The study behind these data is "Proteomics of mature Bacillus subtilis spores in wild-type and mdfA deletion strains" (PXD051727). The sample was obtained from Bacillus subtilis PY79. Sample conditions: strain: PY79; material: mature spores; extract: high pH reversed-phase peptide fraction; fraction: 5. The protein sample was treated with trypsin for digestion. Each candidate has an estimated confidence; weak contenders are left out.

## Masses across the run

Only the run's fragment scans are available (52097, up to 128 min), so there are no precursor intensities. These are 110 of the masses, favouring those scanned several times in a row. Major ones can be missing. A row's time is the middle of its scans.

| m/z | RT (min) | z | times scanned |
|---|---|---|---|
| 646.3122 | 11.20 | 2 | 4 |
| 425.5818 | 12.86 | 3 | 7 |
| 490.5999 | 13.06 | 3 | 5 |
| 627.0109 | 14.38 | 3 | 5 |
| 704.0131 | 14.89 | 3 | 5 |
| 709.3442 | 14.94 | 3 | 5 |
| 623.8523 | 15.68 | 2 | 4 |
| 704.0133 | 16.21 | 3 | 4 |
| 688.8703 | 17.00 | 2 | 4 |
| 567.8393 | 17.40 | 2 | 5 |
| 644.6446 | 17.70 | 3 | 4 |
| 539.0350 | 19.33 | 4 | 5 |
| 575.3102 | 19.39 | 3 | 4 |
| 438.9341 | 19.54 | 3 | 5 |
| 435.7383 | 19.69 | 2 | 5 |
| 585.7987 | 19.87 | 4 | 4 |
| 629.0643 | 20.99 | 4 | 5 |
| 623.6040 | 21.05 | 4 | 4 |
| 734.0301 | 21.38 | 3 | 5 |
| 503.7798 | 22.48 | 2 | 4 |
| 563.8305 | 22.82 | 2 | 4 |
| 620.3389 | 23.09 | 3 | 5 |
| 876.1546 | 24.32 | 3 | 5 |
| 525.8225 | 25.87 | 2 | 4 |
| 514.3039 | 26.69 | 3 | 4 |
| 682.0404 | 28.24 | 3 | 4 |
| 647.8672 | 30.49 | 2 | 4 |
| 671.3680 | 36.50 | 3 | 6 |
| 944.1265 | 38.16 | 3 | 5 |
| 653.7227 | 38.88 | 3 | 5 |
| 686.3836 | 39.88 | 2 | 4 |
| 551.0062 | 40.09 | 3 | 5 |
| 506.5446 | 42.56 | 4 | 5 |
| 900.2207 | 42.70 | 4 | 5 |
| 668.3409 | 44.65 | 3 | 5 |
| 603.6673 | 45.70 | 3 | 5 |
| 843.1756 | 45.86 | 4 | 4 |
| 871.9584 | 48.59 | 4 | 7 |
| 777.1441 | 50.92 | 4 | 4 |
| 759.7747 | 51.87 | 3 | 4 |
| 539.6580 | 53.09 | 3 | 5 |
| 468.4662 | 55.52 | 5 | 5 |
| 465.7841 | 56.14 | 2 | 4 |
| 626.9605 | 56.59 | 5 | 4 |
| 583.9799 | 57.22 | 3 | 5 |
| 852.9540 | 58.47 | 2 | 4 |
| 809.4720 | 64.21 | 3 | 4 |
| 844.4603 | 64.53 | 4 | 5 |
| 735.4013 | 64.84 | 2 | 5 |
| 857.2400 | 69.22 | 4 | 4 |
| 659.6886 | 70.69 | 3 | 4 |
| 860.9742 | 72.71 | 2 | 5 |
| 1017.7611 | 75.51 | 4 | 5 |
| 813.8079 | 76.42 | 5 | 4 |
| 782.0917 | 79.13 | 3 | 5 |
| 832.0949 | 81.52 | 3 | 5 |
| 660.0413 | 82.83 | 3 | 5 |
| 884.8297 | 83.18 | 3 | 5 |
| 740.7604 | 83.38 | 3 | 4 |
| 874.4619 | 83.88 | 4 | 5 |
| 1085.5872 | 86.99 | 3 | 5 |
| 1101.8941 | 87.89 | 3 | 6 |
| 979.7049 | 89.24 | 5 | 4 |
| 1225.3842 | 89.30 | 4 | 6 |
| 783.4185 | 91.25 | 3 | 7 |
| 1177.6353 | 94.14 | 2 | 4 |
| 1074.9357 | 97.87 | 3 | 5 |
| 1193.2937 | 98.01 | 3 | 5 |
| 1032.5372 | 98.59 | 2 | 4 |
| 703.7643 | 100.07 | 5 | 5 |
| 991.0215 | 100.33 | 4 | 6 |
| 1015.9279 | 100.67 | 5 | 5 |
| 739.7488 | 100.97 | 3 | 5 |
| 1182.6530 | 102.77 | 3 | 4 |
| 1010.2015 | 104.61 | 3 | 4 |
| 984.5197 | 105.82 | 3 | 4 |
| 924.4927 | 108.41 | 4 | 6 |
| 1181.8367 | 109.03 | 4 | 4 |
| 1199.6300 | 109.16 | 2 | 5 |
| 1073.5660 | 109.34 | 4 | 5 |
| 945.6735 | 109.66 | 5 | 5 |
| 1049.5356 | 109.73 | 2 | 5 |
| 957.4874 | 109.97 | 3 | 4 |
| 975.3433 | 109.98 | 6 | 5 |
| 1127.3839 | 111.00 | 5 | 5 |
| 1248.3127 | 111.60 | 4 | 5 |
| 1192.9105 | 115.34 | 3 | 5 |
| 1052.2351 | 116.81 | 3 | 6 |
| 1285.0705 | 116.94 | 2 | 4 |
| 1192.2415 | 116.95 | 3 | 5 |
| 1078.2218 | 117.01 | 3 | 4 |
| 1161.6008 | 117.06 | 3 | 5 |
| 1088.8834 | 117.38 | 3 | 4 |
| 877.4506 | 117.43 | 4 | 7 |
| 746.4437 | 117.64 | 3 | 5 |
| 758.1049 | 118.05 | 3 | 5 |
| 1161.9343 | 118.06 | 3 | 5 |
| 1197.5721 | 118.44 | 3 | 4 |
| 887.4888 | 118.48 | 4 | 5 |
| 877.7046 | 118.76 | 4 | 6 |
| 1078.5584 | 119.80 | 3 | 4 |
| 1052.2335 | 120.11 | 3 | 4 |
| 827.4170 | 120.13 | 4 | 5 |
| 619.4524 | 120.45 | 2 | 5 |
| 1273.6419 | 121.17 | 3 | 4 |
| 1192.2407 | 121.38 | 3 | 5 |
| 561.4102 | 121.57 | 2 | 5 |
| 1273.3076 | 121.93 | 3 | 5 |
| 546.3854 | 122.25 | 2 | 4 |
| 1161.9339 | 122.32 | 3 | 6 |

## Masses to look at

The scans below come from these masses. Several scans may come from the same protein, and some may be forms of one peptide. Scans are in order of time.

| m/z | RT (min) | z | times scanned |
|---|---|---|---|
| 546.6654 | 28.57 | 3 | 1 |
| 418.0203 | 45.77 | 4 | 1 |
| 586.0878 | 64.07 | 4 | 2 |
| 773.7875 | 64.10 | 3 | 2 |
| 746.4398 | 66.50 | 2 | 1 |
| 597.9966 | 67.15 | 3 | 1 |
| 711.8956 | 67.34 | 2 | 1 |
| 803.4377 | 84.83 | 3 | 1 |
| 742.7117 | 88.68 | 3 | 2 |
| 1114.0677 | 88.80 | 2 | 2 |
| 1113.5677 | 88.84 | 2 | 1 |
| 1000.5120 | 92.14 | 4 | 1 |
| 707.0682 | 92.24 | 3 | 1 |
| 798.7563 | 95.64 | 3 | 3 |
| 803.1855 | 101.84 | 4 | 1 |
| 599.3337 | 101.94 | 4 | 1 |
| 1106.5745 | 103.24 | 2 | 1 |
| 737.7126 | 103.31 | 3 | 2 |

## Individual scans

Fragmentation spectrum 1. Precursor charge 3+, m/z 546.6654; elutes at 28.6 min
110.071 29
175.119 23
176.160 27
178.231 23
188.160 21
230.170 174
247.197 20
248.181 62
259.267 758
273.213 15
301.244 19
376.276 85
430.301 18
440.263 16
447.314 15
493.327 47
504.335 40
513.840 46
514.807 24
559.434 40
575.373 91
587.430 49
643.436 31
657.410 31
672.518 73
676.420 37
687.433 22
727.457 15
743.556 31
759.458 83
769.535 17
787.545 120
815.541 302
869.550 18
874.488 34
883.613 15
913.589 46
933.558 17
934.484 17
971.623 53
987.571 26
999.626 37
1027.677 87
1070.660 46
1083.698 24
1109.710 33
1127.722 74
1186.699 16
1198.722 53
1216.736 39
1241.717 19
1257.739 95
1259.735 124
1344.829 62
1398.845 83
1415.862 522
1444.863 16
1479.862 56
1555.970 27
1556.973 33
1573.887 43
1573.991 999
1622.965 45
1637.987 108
Labelled peaks:
| m/z | ion |
|---|---|
| 376.276 | y1 +K(+229.16) |
| 504.335 | y2 +Q |
| 575.373 | y3 +A |
| 676.420 | y4 +T |
| 587.430 | b1 +(+229.16)-K(+229.16) |
| 815.541 | b3 +ID |
| 759.458 | y5-CH4SO |
| 874.488 | y6-CH4SO |
| 987.571 | y7-CH4SO |
| 999.626 | b5-CH4SO |
| 1070.660 | b6-CH4SO |
| 1198.722 | b7-CH4SO |
| 559.434 | a1 |
| 672.518 | a2 |
| 787.545 | a3 |
| 1637.987 | p |
| 230.170 | whole tag |
Candidate: (+229.16)-K(+229.16)IDM(+15.99)TAQK(+229.16), 99%
Protein: Uncharacterized protein YuaE (yuaE, O32078)

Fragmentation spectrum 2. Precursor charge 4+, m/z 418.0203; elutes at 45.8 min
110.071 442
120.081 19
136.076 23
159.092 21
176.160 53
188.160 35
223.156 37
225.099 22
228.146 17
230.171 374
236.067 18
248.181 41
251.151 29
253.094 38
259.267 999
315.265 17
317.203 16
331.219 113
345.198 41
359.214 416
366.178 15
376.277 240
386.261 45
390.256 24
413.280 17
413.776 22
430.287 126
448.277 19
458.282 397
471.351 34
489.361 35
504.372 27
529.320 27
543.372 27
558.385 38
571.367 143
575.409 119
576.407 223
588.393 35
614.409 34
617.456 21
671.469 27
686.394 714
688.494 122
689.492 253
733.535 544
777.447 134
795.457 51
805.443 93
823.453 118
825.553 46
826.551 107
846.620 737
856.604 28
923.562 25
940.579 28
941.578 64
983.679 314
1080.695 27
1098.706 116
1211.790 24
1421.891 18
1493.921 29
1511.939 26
Labelled peaks:
| m/z | ion |
|---|---|
| 376.277 | y1 +K(+229.16) |
| 733.535 | y2 +K(+229.16) |
| 846.620 | y3 +L |
| 983.679 | y4 +H |
| 1098.706 | y5 +D |
| 1211.790 | y6 +L |
| 359.214 | b1 +(+229.16)-E |
| 458.282 | b2 +V |
| 571.367 | b3 +L |
| 686.394 | b4 +D |
| 823.453 | b5 +H |
| 1080.695 | y5-H2O |
| 805.443 | b5-H2O |
| 331.219 | a1 |
| 430.287 | a2 |
| 543.372 | a3 |
| 795.457 | a5 |
| 223.156 | internal HL-CO |
| 225.099 | internal DH-CO |
| 251.151 | internal HL |
| 253.094 | internal DH |
| 366.178 | internal LDH |
| 471.351 | internal LK(+229.16) |
| 110.071 | imm(H) |
| 230.171 | whole tag |
Candidate: (+229.16)-EVLDHLK(+229.16)K(+229.16), 99%
Protein: Uncharacterized protein YuaE (yuaE, O32078)

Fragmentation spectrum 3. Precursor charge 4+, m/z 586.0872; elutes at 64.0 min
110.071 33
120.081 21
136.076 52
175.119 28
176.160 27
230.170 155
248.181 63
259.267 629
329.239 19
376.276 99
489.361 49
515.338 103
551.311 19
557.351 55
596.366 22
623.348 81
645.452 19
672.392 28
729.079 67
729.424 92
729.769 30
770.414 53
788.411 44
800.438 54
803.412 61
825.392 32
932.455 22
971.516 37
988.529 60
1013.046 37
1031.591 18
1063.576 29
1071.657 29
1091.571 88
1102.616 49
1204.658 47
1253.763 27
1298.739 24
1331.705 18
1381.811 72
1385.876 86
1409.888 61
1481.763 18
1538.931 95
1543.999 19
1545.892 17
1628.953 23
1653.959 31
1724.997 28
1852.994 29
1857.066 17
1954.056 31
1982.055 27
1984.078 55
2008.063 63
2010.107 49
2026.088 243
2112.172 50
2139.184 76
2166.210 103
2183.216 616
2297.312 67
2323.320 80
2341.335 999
Labelled peaks: no assignments
Candidate: unassigned

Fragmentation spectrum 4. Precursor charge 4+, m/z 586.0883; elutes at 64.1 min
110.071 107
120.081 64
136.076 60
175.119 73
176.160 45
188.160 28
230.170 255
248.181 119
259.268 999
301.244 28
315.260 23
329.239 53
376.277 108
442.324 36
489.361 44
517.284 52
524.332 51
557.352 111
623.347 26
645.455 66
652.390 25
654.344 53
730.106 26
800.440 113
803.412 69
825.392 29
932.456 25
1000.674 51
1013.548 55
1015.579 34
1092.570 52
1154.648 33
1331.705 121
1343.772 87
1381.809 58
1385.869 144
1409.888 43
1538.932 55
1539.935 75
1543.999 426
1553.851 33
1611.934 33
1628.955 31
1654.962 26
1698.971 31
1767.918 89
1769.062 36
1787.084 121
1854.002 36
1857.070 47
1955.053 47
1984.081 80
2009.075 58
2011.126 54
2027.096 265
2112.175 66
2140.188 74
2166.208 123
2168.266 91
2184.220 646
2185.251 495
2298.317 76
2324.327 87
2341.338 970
Labelled peaks: no assignments
Candidate: no confident match

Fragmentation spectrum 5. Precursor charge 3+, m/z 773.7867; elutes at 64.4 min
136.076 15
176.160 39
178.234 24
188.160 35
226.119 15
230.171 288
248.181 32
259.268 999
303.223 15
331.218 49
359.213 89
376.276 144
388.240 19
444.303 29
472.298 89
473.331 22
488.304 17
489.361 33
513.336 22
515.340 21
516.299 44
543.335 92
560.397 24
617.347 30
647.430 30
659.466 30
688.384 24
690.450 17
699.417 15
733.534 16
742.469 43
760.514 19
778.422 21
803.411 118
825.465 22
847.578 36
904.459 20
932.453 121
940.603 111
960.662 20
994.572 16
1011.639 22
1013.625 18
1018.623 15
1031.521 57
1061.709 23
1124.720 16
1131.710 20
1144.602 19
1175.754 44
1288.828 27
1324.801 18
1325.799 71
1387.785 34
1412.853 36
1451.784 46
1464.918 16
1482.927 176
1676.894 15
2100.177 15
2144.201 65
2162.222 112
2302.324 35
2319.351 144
Labelled peaks:
| m/z | ion |
|---|---|
| 376.276 | y1 +K(+229.16) |
| 733.534 | y2 +K(+229.16) |
| 847.578 | y3 +N |
| 960.662 | y4 +L |
| 1061.709 | y5 +T |
| 1175.754 | y6 +N |
| 1288.828 | y7 +L |
| 331.218 | b1 +(+229.16)-T |
| 388.240 | b2 +G |
| 516.299 | b3 +Q |
| 617.347 | b4 +T |
| 688.384 | b5 +A |
| 803.411 | b6 +D |
| 932.453 | b7 +E |
| 1031.521 | b8 +V |
| 1144.602 | b9 +L |
| 303.223 | a1 |
| 488.304 | a3 |
| 904.459 | a7 |
| 2319.351 | p |
| 230.171 | whole tag |
Candidate: (+229.16)-TGQTADEVLNTLNK(+229.16)K(+229.16), 99%
Protein: Acetate kinase (ackA, P37877)

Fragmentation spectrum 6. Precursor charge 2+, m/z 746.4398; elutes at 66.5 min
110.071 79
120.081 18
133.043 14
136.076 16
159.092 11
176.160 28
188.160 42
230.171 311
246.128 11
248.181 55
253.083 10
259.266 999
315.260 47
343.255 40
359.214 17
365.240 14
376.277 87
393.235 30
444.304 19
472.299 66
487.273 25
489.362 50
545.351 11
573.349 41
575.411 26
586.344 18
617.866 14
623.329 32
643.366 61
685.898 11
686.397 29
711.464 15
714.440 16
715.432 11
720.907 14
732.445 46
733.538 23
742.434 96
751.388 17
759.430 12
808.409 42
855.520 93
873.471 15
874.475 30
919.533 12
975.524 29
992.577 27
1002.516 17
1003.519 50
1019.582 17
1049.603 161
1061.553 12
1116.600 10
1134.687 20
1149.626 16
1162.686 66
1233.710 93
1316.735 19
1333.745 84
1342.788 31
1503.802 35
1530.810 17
Labelled peaks:
| m/z | ion |
|---|---|
| 376.277 | y1 +K(+229.16) |
| 489.362 | y2 +L |
| 732.445 | y4 +NE |
| 1019.582 | y6 +TW |
| 343.255 | b1 +(+229.16)-L |
| 472.299 | b2 +E |
| 573.349 | b3 +T |
| 759.430 | b4 +W |
| 873.471 | b5 +N |
| 1002.516 | b6 +E |
| 714.440 | y4-H2O |
| 715.432 | y4-NH3 |
| 315.260 | a1 |
| 444.304 | a2 |
| 545.351 | a3 |
| 159.092 | imm(W) |
| 230.171 | whole tag |
| 874.475 | b5 M+1 |
| 1003.519 | b6 M+1 |
Candidate: (+229.16)-LETWNELK(+229.16) picked at isotope +1, 99%
Protein: Uncharacterized protein YuaE (yuaE, O32078)

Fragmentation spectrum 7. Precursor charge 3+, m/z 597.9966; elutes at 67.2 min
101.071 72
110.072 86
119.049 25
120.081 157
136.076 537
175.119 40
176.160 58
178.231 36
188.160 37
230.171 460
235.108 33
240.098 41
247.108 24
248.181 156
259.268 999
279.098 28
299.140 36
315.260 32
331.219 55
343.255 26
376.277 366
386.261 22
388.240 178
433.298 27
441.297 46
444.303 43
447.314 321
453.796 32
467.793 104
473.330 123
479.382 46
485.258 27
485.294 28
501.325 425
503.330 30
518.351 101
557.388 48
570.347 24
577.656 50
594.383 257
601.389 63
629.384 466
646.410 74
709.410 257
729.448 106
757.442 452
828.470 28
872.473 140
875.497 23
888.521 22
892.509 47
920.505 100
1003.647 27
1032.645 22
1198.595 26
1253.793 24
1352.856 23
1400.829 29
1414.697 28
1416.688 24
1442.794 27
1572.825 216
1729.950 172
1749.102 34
Labelled peaks:
| m/z | ion |
|---|---|
| 376.277 | y1 +K(+229.16) |
| 447.314 | y2 +A |
| 594.383 | y3 +F |
| 709.410 | y4 +D |
| 872.473 | y5 +Y |
| 331.219 | b1 +(+229.16)-T |
| 388.240 | b2 +G |
| 501.325 | b3 +L |
| 629.384 | b4 +Q |
| 757.442 | b5 +Q |
| 920.505 | b6 +Y |
| 1198.595 | b8 +YD |
| 473.330 | a3 |
| 601.389 | a4 |
| 729.448 | a5 |
| 892.509 | a6 |
| 279.098 | internal YD |
| 101.071 | imm(Q) |
| 120.081 | imm(F) |
| 136.076 | imm(Y) |
| 230.171 | whole tag |
Candidate: (+229.16)-TGLQQYYDFAK(+229.16), 99%
Protein: Histidinol-phosphate aminotransferase (hisC, A3F3G3)

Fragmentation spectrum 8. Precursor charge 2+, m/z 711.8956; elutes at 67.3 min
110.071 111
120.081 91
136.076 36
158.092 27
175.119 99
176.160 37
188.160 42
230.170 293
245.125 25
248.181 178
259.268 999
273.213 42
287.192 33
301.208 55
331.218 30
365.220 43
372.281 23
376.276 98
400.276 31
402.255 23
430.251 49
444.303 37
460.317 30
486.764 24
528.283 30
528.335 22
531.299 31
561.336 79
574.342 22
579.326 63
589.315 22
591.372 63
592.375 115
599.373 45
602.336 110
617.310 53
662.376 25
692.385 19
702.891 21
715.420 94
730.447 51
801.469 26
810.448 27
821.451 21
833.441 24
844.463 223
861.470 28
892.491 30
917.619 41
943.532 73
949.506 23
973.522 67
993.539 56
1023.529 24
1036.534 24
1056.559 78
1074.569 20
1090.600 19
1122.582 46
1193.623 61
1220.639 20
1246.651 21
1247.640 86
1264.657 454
Labelled peaks:
| m/z | ion |
|---|---|
| 175.119 | y1 +R |
| 579.326 | y5 |
| 821.451 | y7 +LE |
| 892.491 | y8 +A |
| 993.539 | y9 +T |
| 1122.582 | y10 +E |
| 301.208 | b1 +(+229.16)-A |
| 430.251 | b2 +E |
| 531.299 | b3 +T |
| 602.336 | b4 +A |
| 715.420 | b5 +L |
| 844.463 | b6 +E |
| 943.532 | b7 +V |
| 1090.600 | b8 +F |
| 158.092 | y1-NH3 |
| 245.125 | y2-NH3 |
| 273.213 | a1 |
| 402.255 | a2 |
| 574.342 | a4 |
| 702.891 | p-H2O++ |
| 120.081 | imm(F) |
| 230.170 | whole tag |
Candidate: (+229.16)-AETALEVFASR, 99%
Protein: Acetate kinase (ackA, P37877)

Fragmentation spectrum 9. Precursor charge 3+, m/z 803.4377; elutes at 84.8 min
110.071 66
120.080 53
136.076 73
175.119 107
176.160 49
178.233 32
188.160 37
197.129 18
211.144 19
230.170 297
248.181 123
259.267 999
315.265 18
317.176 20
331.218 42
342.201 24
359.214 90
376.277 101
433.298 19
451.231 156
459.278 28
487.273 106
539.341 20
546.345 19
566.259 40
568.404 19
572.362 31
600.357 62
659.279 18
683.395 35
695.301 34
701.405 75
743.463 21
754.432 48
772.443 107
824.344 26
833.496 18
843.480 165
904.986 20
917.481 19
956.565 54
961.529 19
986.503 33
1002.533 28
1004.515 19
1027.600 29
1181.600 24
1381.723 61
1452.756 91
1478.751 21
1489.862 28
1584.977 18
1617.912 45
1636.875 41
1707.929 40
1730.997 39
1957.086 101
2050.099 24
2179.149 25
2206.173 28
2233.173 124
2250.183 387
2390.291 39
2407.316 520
Labelled peaks:
| m/z | ion |
|---|---|
| 175.119 | y1 +R |
| 451.231 | y3 +FE |
| 566.259 | y4 +D |
| 695.301 | y5 +E |
| 824.344 | y6 +E |
| 1181.600 | y7 +K(+229.16) |
| 1381.723 | y9 +SL |
| 1452.756 | y10 +A |
| 1636.875 | y12 +AI |
| 1707.929 | y13 +A |
| 904.986 | y14++ +T |
| 961.529 | y15++ +L |
| 2050.099 | y16 +Q |
| 359.214 | b1 +(+229.16)-E |
| 487.273 | b2 +Q |
| 600.357 | b3 +L |
| 701.405 | b4 +T |
| 772.443 | b5 +A |
| 843.480 | b6 +A |
| 956.565 | b7 +I |
| 1027.600 | b8 +A |
| 1584.977 | b11 +SLK(+229.16) |
| 683.395 | b4-H2O |
| 754.432 | b5-H2O |
| 331.218 | a1 |
| 459.278 | a2 |
| 572.362 | a3 |
| 120.080 | imm(F) |
| 230.170 | whole tag |
Candidate: (+229.16)-EQLTAAIASLK(+229.16)EEDFER, 99%
Protein: Uncharacterized protein YuaE (yuaE, O32078)

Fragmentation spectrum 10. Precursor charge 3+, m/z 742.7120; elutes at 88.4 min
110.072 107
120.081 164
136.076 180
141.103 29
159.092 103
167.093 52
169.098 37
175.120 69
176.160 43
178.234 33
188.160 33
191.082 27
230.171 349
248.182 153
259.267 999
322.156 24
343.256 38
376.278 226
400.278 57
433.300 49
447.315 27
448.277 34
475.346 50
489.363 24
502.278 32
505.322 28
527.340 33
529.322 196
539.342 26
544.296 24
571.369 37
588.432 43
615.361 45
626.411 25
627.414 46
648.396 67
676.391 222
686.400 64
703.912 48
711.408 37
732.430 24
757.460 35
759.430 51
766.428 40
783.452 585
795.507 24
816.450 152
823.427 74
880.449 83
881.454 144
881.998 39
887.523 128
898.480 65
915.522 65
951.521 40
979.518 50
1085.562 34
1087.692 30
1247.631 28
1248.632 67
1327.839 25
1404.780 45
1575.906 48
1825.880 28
Labelled peaks:
| m/z | ion |
|---|---|
| 175.120 | y1 +R |
| 502.278 | y4 +NNV |
| 615.361 | y5 +L |
| 686.400 | y6 +A |
| 783.452 | y7 +P |
| 898.480 | y8 +D |
| 1247.631 | y10 +YW |
| 400.278 | b2 +(+229.16)-GL |
| 529.322 | b3 +E |
| 676.391 | b4 +F |
| 823.427 | b5 +M(+15.99) |
| 880.449 | b6 +G |
| 979.518 | b7 +V |
| 766.428 | y7-NH3 |
| 881.454 | y8-NH3 |
| 759.430 | b5-CH4SO |
| 816.450 | b6-CH4SO |
| 915.522 | b7-CH4SO |
| 648.396 | a4 |
| 951.521 | a7 |
| 120.081 | imm(F) |
| 136.076 | imm(Y) |
| 159.092 | imm(W) |
| 230.171 | whole tag |
Candidate: (+229.16)-GLEFM(+15.99)GVYWDPALNNVR, 99%
Protein: Acetate kinase (ackA, P37877)

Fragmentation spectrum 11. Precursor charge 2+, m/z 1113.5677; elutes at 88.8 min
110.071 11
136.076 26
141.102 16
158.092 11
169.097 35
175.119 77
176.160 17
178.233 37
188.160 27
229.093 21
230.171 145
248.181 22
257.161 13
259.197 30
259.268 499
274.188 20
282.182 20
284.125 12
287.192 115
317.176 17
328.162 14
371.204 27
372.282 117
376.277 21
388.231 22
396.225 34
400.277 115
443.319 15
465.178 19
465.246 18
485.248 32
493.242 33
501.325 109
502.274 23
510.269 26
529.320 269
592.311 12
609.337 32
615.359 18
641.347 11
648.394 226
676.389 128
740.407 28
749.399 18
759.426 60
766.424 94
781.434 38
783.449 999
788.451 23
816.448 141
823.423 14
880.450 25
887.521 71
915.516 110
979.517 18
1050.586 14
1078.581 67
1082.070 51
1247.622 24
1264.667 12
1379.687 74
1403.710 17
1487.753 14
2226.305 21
The same neutral mass as scan 10, in a different charge state and at about the same time. Recurring here: that scan's b5, b6, b7, y1, y4, y5, y7 and y10.
Labelled peaks:
| m/z | ion |
|---|---|
| 175.119 | y1 +R |
| 274.188 | y2 +V |
| 388.231 | y3 +N |
| 502.274 | y4 +N |
| 615.359 | y5 +L |
| 783.449 | y7 +PA |
| 1247.622 | y10 +YWD |
| 1403.710 | y12 +GV |
| 287.192 | b1 +(+229.16)-G |
| 400.277 | b2 +L |
| 529.320 | b3 +E |
| 676.389 | b4 +F |
| 823.423 | b5 +M(+15.99) |
| 880.450 | b6 +G |
| 979.517 | b7 +V |
| 158.092 | y1-NH3 |
| 257.161 | y2-NH3 |
| 371.204 | y3-NH3 |
| 485.248 | y4-NH3 |
| 766.424 | y7-NH3 |
| 759.426 | b5-CH4SO |
| 816.448 | b6-CH4SO |
| 915.516 | b7-CH4SO |
| 1078.581 | b8-CH4SO |
| 1264.667 | b9-CH4SO |
| 1379.687 | b10-CH4SO |
| 259.197 | a1 |
| 372.282 | a2 |
| 501.325 | a3 |
| 648.394 | a4 |
| 141.102 | internal PA-CO |
| 169.097 | internal PA |
| 229.093 | internal NN |
| 282.182 | internal PAL |
| 284.125 | internal DPA |
| 328.162 | internal NNV |
| 396.225 | internal PALN |
| 465.178 | internal YWD |
| 510.269 | internal PALNN |
| 609.337 | internal PALNNV |
| 136.076 | imm(Y) |
| 230.171 | whole tag |
Candidate: (+229.16)-GLEFM(+15.99)GVYWDPALNNVR, 99%
Protein: Acetate kinase (ackA, P37877)

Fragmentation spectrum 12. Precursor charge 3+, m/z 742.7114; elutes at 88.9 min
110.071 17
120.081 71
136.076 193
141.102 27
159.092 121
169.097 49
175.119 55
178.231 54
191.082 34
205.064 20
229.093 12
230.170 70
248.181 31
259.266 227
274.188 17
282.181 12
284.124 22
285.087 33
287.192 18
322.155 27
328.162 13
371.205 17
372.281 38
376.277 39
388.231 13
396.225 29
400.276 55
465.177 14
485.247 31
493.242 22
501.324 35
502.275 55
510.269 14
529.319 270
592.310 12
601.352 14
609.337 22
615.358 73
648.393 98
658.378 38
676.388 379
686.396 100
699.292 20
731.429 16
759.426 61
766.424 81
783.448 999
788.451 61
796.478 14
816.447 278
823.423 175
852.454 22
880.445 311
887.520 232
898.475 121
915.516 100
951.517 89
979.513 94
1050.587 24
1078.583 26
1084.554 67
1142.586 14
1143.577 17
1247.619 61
The same precursor as scan 10. Shared peaks include that scan's b7, y1, y4, y5, y6, y7, y8 and y10.
Labelled peaks:
| m/z | ion |
|---|---|
| 175.119 | y1 +R |
| 274.188 | y2 +V |
| 388.231 | y3 +N |
| 502.275 | y4 +N |
| 615.358 | y5 +L |
| 686.396 | y6 +A |
| 783.448 | y7 +P |
| 898.475 | y8 +D |
| 1084.554 | y9 +W |
| 1247.619 | y10 +Y |
| 287.192 | b1 +(+229.16)-G |
| 400.276 | b2 +L |
| 529.319 | b3 +E |
| 676.388 | b4 +F |
| 823.423 | b5 +M(+15.99) |
| 880.445 | b6 +G |
| 979.513 | b7 +V |
| 1142.586 | b8 +Y |
| 371.205 | y3-NH3 |
| 485.247 | y4-NH3 |
| 766.424 | y7-NH3 |
| 658.378 | b4-H2O |
| 759.426 | b5-CH4SO |
| 816.447 | b6-CH4SO |
| 915.516 | b7-CH4SO |
| 1078.583 | b8-CH4SO |
| 372.281 | a2 |
| 501.324 | a3 |
| 648.393 | a4 |
| 852.454 | a6 |
| 951.517 | a7 |
| 141.102 | internal PA-CO |
| 169.097 | internal PA |
| 205.064 | internal M(+15.99)G |
| 229.093 | internal NN |
| 282.181 | internal PAL |
| 284.124 | internal DPA |
| 328.162 | internal NNV |
| 396.225 | internal PALN |
| 465.177 | internal YWD |
| 510.269 | internal PALNN |
| 609.337 | internal PALNNV |
| 120.081 | imm(F) |
| 136.076 | imm(Y) |
| 159.092 | imm(W) |
| 230.170 | whole tag |
Candidate: (+229.16)-GLEFM(+15.99)GVYWDPALNNVR, 99%
Protein: Acetate kinase (ackA, P37877)

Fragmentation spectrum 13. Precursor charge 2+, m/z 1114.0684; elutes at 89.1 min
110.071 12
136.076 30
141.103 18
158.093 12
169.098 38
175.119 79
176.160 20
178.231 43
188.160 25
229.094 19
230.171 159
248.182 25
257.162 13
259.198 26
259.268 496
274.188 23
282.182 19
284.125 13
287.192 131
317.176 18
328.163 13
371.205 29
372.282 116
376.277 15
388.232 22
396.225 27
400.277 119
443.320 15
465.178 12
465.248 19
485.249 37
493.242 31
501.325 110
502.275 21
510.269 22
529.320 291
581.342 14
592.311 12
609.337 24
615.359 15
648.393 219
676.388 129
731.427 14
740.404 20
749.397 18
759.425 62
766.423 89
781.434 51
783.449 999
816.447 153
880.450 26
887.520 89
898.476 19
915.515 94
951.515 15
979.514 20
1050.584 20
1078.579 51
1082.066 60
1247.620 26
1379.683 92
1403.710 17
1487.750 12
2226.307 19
Labelled peaks:
| m/z | ion |
|---|---|
| 175.119 | y1 +R |
| 274.188 | y2 +V |
| 388.232 | y3 +N |
| 502.275 | y4 +N |
| 615.359 | y5 +L |
| 783.449 | y7 +PA |
| 898.476 | y8 +D |
| 1247.620 | y10 +YW |
| 1403.710 | y12 +GV |
| 287.192 | b1 +(+229.16)-G |
| 400.277 | b2 +L |
| 529.320 | b3 +E |
| 676.388 | b4 +F |
| 880.450 | b6 +M(+15.99)G |
| 979.514 | b7 +V |
| 158.093 | y1-NH3 |
| 257.162 | y2-NH3 |
| 371.205 | y3-NH3 |
| 485.249 | y4-NH3 |
| 766.423 | y7-NH3 |
| 759.425 | b5-CH4SO |
| 816.447 | b6-CH4SO |
| 915.515 | b7-CH4SO |
| 1078.579 | b8-CH4SO |
| 1379.683 | b10-CH4SO |
| 259.198 | a1 |
| 372.282 | a2 |
| 501.325 | a3 |
| 648.393 | a4 |
| 951.515 | a7 |
| 141.103 | internal PA-CO |
| 169.098 | internal PA |
| 229.094 | internal NN |
| 282.182 | internal PAL |
| 284.125 | internal DPA |
| 328.163 | internal NNV |
| 396.225 | internal PALN |
| 465.178 | internal YWD |
| 510.269 | internal PALNN |
| 609.337 | internal PALNNV |
| 136.076 | imm(Y) |
| 230.171 | whole tag |
Candidate: (+229.16)-GLEFM(+15.99)GVYWDPALNNVR picked at isotope +1, 99%
Protein: Acetate kinase (ackA, P37877)

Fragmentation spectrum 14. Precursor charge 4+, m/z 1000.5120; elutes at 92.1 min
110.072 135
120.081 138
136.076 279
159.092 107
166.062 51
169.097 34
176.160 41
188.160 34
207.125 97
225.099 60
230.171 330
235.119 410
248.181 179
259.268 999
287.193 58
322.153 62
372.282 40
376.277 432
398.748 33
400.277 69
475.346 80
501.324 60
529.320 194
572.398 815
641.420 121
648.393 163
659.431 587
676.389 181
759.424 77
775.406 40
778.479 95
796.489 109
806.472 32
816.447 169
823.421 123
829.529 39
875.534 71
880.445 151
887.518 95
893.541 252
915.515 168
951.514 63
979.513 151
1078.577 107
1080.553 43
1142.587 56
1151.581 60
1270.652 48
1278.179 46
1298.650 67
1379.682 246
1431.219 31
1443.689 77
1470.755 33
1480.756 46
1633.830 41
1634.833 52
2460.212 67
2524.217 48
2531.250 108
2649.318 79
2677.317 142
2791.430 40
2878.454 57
Labelled peaks:
| m/z | ion |
|---|---|
| 376.277 | y1 +K(+229.16) |
| 475.346 | y2 +V |
| 572.398 | y3 +P |
| 659.431 | y4 +S |
| 796.489 | y5 +H |
| 398.748 | y5++ |
| 893.541 | y6 +P |
| 1278.179 | y21++ |
| 287.193 | b1 +(+229.16)-G |
| 400.277 | b2 +L |
| 529.320 | b3 +E |
| 676.389 | b4 +F |
| 823.421 | b5 +M(+15.99) |
| 880.445 | b6 +G |
| 979.513 | b7 +V |
| 1142.587 | b8 +Y |
| 1443.689 | b10 +WD |
| 2524.217 | b20 |
| 641.420 | y4-H2O |
| 778.479 | y5-H2O |
| 875.534 | y6-H2O |
| 759.424 | b5-CH4SO |
| 816.447 | b6-CH4SO |
| 915.515 | b7-CH4SO |
| 1078.577 | b8-CH4SO |
| 1379.682 | b10-CH4SO |
| 2460.212 | b20-CH4SO |
| 2531.250 | b21-CH4SO |
| 372.282 | a2 |
| 501.324 | a3 |
| 648.393 | a4 |
| 951.514 | a7 |
| 169.097 | internal PA |
| 207.125 | internal PH-CO |
| 225.099 | internal HS |
| 235.119 | internal PH |
| 322.153 | internal PHS |
| 110.072 | imm(H) |
| 120.081 | imm(F) |
| 136.076 | imm(Y) |
| 159.092 | imm(W) |
| 230.171 | whole tag |
Candidate: (+229.16)-GLEFM(+15.99)GVYWDPALNN(+0.98)VRGEEAFISYPHSPVK(+229.16) picked at isotope +1, 60%; or (+229.16)-GLEFM(+15.99)GVYWDPALN(+0.98)NVRGEEAFISYPHSPVK(+229.16) picked at isotope +1, 30%
Protein: Acetate kinase (ackA, P37877)

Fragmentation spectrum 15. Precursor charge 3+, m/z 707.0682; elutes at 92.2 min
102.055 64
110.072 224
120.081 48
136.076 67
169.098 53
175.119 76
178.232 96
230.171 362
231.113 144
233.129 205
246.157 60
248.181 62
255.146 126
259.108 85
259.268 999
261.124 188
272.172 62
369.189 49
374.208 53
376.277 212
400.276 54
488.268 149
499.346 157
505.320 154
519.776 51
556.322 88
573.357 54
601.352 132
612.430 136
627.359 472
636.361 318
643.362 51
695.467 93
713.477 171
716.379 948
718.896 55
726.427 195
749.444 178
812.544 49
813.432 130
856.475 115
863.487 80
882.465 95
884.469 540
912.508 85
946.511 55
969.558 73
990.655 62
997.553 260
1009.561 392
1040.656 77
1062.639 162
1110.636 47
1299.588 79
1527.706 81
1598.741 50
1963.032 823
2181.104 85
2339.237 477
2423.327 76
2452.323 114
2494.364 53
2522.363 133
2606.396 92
Labelled peaks:
| m/z | ion |
|---|---|
| 376.277 | y1 +K(+229.16) |
| 505.320 | y2 +E |
| 636.361 | y3 +M |
| 749.444 | y4 +I |
| 912.508 | y5 +Y |
| 1009.561 | y6 +P |
| 488.268 | b3 +(+229.16)-SGN |
| 601.352 | b4 +I |
| 716.379 | b5 +D |
| 813.432 | b6 +P |
| 884.469 | b7 +A |
| 997.553 | b8 +L |
| 1110.636 | b9 +I |
| 573.357 | a4 |
| 856.475 | a7 |
| 969.558 | a8 |
| 374.208 | internal IPY |
| 102.055 | imm(E) |
| 136.076 | imm(Y) |
| 230.171 | whole tag |
Candidate: (+229.16)-SGNIDPALIPYIMEK(+229.16), 99%
Protein: Acetate kinase (ackA, P37877)

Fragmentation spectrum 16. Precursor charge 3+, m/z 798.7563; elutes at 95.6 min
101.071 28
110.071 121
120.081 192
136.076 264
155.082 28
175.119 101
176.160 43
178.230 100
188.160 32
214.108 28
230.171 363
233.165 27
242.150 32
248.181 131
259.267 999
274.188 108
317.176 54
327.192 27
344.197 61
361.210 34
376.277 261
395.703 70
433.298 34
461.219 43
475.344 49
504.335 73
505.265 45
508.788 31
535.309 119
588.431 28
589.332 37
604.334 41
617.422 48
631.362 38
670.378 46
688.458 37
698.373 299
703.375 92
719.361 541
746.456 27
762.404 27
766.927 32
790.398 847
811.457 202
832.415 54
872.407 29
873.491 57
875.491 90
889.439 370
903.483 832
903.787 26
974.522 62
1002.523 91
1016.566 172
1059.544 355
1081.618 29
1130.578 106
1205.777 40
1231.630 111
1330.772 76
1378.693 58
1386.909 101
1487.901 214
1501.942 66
Labelled peaks:
| m/z | ion |
|---|---|
| 175.119 | y1 +R |
| 274.188 | y2 +V |
| 589.332 | y5 +SVE |
| 703.375 | y6 +N |
| 832.415 | y7 +E |
| 889.439 | y8 +G |
| 1002.523 | y9 +I |
| 1059.544 | y10 +G |
| 1130.578 | y11 +A |
| 1231.630 | y12 +T |
| 1378.693 | y13 +F |
| 361.210 | b1 +(+229.16)-M |
| 505.265 | b3 +SG |
| 604.334 | b4 +V |
| 719.361 | b5 +D |
| 790.398 | b6 +A |
| 903.483 | b7 +I |
| 1016.566 | b8 +I |
| 872.407 | y8-NH3 |
| 762.404 | a6 |
| 875.491 | a7 |
| 242.150 | internal AGI |
| 120.081 | imm(F) |
| 230.171 | whole tag |
Candidate: (+229.16)-MSGVDAIIFTAGIGENSVEVR, 99%
Protein: Acetate kinase (ackA, P37877)

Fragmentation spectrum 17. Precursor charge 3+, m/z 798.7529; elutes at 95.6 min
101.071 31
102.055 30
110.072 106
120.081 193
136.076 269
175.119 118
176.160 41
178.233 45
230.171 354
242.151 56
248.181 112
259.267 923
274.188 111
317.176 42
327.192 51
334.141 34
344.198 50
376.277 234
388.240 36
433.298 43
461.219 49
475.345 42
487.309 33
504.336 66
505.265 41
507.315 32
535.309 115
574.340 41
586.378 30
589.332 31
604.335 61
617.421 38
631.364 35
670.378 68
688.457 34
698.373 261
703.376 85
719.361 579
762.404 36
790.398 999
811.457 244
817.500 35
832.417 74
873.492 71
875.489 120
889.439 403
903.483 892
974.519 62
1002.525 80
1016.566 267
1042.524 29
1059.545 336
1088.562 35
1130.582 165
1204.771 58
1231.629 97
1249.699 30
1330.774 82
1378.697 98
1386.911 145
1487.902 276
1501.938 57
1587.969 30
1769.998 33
The same precursor as scan 16 and at about the same time. The peaks in common include scan 16's y6, y7, y8, y9, y10, y11, y12 and y13.
Labelled peaks:
| m/z | ion |
|---|---|
| 175.119 | y1 +R |
| 274.188 | y2 +V |
| 589.332 | y5 +SVE |
| 703.376 | y6 +N |
| 832.417 | y7 +E |
| 889.439 | y8 +G |
| 1002.525 | y9 +I |
| 1059.545 | y10 +G |
| 1130.582 | y11 +A |
| 1231.629 | y12 +T |
| 1378.697 | y13 +F |
| 505.265 | b3 +(+229.16)-MSG |
| 604.335 | b4 +V |
| 719.361 | b5 +D |
| 790.398 | b6 +A |
| 903.483 | b7 +I |
| 1016.566 | b8 +I |
| 1042.524 | y10-NH3 |
| 762.404 | a6 |
| 875.489 | a7 |
| 242.151 | internal AGI |
| 102.055 | imm(E) |
| 120.081 | imm(F) |
| 230.171 | whole tag |
Candidate: (+229.16)-MSGVDAIIFTAGIGENSVEVR, 99%
Protein: Acetate kinase (ackA, P37877)

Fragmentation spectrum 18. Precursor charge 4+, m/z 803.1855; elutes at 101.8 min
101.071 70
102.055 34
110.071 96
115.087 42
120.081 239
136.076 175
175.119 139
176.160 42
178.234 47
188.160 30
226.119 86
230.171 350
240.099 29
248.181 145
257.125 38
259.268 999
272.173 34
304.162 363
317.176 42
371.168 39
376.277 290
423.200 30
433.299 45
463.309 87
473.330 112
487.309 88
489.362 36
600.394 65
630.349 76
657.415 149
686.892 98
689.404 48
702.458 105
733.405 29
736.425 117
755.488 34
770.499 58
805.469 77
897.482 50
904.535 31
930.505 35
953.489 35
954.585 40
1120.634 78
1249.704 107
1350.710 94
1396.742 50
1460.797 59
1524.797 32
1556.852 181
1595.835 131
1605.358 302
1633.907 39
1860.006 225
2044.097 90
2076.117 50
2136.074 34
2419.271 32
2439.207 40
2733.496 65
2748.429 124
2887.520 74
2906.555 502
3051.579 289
Labelled peaks:
| m/z | ion |
|---|---|
| 175.119 | y1 +R |
| 304.162 | y2 +E |
| 1860.006 | y14 |
| 930.505 | y14++ |
| 487.309 | b3 +(+229.16)-SGL |
| 600.394 | b4 +L |
| 657.415 | b5 +G |
| 770.499 | b6 +I |
| 1350.710 | b12 |
| 2076.117 | b18 |
| 2906.555 | b24 |
| 1605.358 | p++ |
| 102.055 | imm(E) |
| 120.081 | imm(F) |
| 230.171 | whole tag |
Candidate: (+229.16)-SGLLGISGFSSDLRDIVEATK(+229.16)EGN(+0.98)ER, 90%
Protein: Acetate kinase (ackA, P37877)

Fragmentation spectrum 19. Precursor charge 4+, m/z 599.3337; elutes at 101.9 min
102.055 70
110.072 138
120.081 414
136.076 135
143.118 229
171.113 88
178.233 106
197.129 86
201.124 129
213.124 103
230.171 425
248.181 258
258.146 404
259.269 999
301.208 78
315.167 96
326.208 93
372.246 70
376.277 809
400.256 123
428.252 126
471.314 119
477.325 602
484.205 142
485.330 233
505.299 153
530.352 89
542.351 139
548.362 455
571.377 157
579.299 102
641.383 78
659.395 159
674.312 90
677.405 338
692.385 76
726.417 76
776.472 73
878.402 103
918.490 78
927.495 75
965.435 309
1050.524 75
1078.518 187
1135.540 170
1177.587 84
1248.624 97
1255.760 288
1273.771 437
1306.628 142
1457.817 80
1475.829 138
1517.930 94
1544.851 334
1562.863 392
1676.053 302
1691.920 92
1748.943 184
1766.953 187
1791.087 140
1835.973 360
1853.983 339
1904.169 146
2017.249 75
Labelled peaks:
| m/z | ion |
|---|---|
| 376.277 | y1 +K(+229.16) |
| 477.325 | y2 +T |
| 548.362 | y3 +A |
| 677.405 | y4 +E |
| 776.472 | y5 +V |
| 1273.771 | y9 |
| 1475.829 | y11 +SD |
| 1562.863 | y12 +S |
| 1766.953 | y14 +GF |
| 1853.983 | y15 +S |
| 927.495 | y15++ |
| 258.146 | b3 +SGL |
| 428.252 | b5 +LG |
| 530.352 | y3-H2O |
| 659.395 | y4-H2O |
| 1255.760 | y9-H2O |
| 1457.817 | y11-H2O |
| 1544.851 | y12-H2O |
| 1691.920 | y13-H2O |
| 1748.943 | y14-H2O |
| 1835.973 | y15-H2O |
| 918.490 | y15-H2O++ |
| 400.256 | a5 |
| 143.118 | internal GL-CO |
| 171.113 | internal GL |
| 201.124 | internal IS |
| 315.167 | internal GISG |
| 102.055 | imm(E) |
| 120.081 | imm(F) |
| 230.171 | whole tag |
Candidate: SGLLGISGFSSDLRDIVEATK(+229.16), 99%
Protein: Acetate kinase (ackA, P37877)

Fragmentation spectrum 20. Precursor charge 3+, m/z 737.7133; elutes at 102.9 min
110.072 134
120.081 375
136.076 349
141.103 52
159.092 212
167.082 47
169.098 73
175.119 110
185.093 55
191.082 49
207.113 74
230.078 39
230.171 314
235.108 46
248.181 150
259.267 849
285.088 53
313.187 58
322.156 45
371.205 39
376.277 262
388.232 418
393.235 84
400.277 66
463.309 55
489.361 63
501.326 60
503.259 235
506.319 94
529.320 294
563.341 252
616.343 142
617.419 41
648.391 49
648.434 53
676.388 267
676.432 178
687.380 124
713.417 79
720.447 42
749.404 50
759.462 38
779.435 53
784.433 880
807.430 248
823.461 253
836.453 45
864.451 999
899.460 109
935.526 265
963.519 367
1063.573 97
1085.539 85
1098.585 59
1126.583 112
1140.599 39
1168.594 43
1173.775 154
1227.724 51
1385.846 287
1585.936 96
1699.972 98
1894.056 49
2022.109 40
Relative to scan 12, this peptide measures about 14.99 Da lighter. The peaks in common include scan 12's b2, b3, b4, y1 and y3.
Labelled peaks:
| m/z | ion |
|---|---|
| 175.119 | y1 +R |
| 388.232 | y3 +NV |
| 503.259 | y4 +N(+0.98) |
| 616.343 | y5 +L |
| 687.380 | y6 +A |
| 784.433 | y7 +P |
| 899.460 | y8 +D |
| 1085.539 | y9 +W |
| 400.277 | b2 +(+229.16)-GL |
| 529.320 | b3 +E |
| 676.388 | b4 +F |
| 807.430 | b5 +M |
| 864.451 | b6 +G |
| 963.519 | b7 +V |
| 1126.583 | b8 +Y |
| 371.205 | y3-NH3 |
| 501.326 | a3 |
| 648.391 | a4 |
| 779.435 | a5 |
| 836.453 | a6 |
| 935.526 | a7 |
| 1098.585 | a8 |
| 141.103 | internal PA-CO |
| 169.098 | internal PA |
| 230.078 | internal N(+0.98)N |
| 120.081 | imm(F) |
| 136.076 | imm(Y) |
| 159.092 | imm(W) |
| 230.171 | whole tag |
Candidate: (+229.16)-GLEFMGVYWDPALN(+0.98)NVR, 99%
Protein: Acetate kinase (ackA, P37877)

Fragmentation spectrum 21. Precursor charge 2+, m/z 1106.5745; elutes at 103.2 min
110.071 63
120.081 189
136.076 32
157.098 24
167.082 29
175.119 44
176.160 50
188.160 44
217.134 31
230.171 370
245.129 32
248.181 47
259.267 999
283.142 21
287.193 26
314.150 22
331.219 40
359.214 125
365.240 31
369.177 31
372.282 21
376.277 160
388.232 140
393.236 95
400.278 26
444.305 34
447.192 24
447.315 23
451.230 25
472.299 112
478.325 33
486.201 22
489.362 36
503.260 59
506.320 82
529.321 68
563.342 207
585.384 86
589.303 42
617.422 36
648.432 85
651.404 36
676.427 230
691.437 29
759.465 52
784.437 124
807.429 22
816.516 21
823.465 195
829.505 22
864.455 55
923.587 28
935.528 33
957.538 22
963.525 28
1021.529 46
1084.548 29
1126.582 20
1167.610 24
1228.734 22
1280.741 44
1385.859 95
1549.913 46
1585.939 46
Labelled peaks:
| m/z | ion |
|---|---|
| 175.119 | y1 +R |
| 388.232 | y3 +NV |
| 503.260 | y4 +N(+0.98) |
| 784.437 | y7 +PAL |
| 287.193 | b1 +(+229.16)-G |
| 400.278 | b2 +L |
| 529.321 | b3 +E |
| 807.429 | b5 +FM |
| 864.455 | b6 +G |
| 963.525 | b7 +V |
| 1126.582 | b8 +Y |
| 372.282 | a2 |
| 935.528 | a7 |
| 120.081 | imm(F) |
| 136.076 | imm(Y) |
| 230.171 | whole tag |
Candidate: (+229.16)-GLEFMGVYWDPALN(+0.98)NVR picked at isotope +1, 75%
Protein: Acetate kinase (ackA, P37877), if the peptide is right

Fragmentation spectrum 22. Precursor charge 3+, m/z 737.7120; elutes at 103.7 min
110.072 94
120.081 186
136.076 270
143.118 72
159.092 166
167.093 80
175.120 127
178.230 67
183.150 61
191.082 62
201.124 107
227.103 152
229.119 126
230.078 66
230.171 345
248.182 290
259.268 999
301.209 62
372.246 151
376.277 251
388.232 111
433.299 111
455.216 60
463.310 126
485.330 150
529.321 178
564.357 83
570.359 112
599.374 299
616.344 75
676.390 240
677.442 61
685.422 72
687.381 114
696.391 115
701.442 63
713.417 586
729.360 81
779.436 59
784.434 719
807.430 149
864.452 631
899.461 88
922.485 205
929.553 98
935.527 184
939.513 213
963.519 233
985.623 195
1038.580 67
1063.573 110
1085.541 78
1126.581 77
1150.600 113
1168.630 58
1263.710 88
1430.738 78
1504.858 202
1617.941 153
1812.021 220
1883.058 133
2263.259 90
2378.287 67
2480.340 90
The same precursor as scan 20. The peaks in common include scan 20's b8, y1, y3, y5, y6, y7, y8 and y9.
Labelled peaks:
| m/z | ion |
|---|---|
| 175.120 | y1 +R |
| 388.232 | y3 +NV |
| 616.344 | y5 +LN(+0.98) |
| 687.381 | y6 +A |
| 784.434 | y7 +P |
| 899.461 | y8 +D |
| 1085.541 | y9 +W |
| 529.321 | b3 +(+229.16)-GLE |
| 676.390 | b4 +F |
| 807.430 | b5 +M |
| 864.452 | b6 +G |
| 963.519 | b7 +V |
| 1126.581 | b8 +Y |
| 779.436 | a5 |
| 935.527 | a7 |
| 120.081 | imm(F) |
| 136.076 | imm(Y) |
| 159.092 | imm(W) |
| 230.171 | whole tag |
Candidate: (+229.16)-GLEFMGVYWDPALN(+0.98)NVR, 95%
Protein: Acetate kinase (ackA, P37877)

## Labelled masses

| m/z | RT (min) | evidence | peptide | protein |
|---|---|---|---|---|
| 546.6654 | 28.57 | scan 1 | (+229.16)-K(+229.16)IDM(+15.99)TAQK(+229.16) | yuaE |
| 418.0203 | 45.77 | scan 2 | (+229.16)-EVLDHLK(+229.16)K(+229.16) | yuaE |
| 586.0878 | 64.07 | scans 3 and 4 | unassigned | - |
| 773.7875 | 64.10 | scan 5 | (+229.16)-TGQTADEVLNTLNK(+229.16)K(+229.16) | ackA |
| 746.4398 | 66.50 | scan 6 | (+229.16)-LETWNELK(+229.16) picked at isotope +1 | yuaE |
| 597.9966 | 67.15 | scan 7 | (+229.16)-TGLQQYYDFAK(+229.16) | hisC |
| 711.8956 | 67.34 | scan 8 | (+229.16)-AETALEVFASR | ackA |
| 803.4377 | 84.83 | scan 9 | (+229.16)-EQLTAAIASLK(+229.16)EEDFER | yuaE |
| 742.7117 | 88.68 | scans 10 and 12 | (+229.16)-GLEFM(+15.99)GVYWDPALNNVR | ackA |
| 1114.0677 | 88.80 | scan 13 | (+229.16)-GLEFM(+15.99)GVYWDPALNNVR picked at isotope +1 | ackA |
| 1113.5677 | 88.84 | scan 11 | (+229.16)-GLEFM(+15.99)GVYWDPALNNVR | ackA |
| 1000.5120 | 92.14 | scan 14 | (+229.16)-GLEFM(+15.99)GVYWDPALNN(+0.98)VRGEEAFISYPHSPVK(+229.16) picked at isotope +1 (uncertain) | ackA |
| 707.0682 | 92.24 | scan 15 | (+229.16)-SGNIDPALIPYIMEK(+229.16) | ackA |
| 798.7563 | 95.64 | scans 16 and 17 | (+229.16)-MSGVDAIIFTAGIGENSVEVR | ackA |
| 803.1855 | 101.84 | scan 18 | (+229.16)-SGLLGISGFSSDLRDIVEATK(+229.16)EGN(+0.98)ER | ackA |
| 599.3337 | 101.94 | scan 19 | SGLLGISGFSSDLRDIVEATK(+229.16) | ackA |
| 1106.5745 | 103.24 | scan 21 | (+229.16)-GLEFMGVYWDPALN(+0.98)NVR picked at isotope +1 (uncertain) | ackA, if the peptide is right |
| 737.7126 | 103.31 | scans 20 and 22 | (+229.16)-GLEFMGVYWDPALN(+0.98)NVR | ackA |

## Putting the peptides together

- Scans 1, 2, 6 and 9: 4 peptides of Uncharacterized protein YuaE (yuaE, O32078). These scans cover residues 9-16, 36-50 and 106-122 of its 162 residues.
- Scans 5, 8, 10, 11, 12, 13, 14, 15, 16, 17, 18, 19, 20 and 22: 8 peptides of Acetate kinase (ackA, P37877). These scans cover residues 240-306, 318-338 and 344-374 of its 395 residues. Scan 21 may belong here too.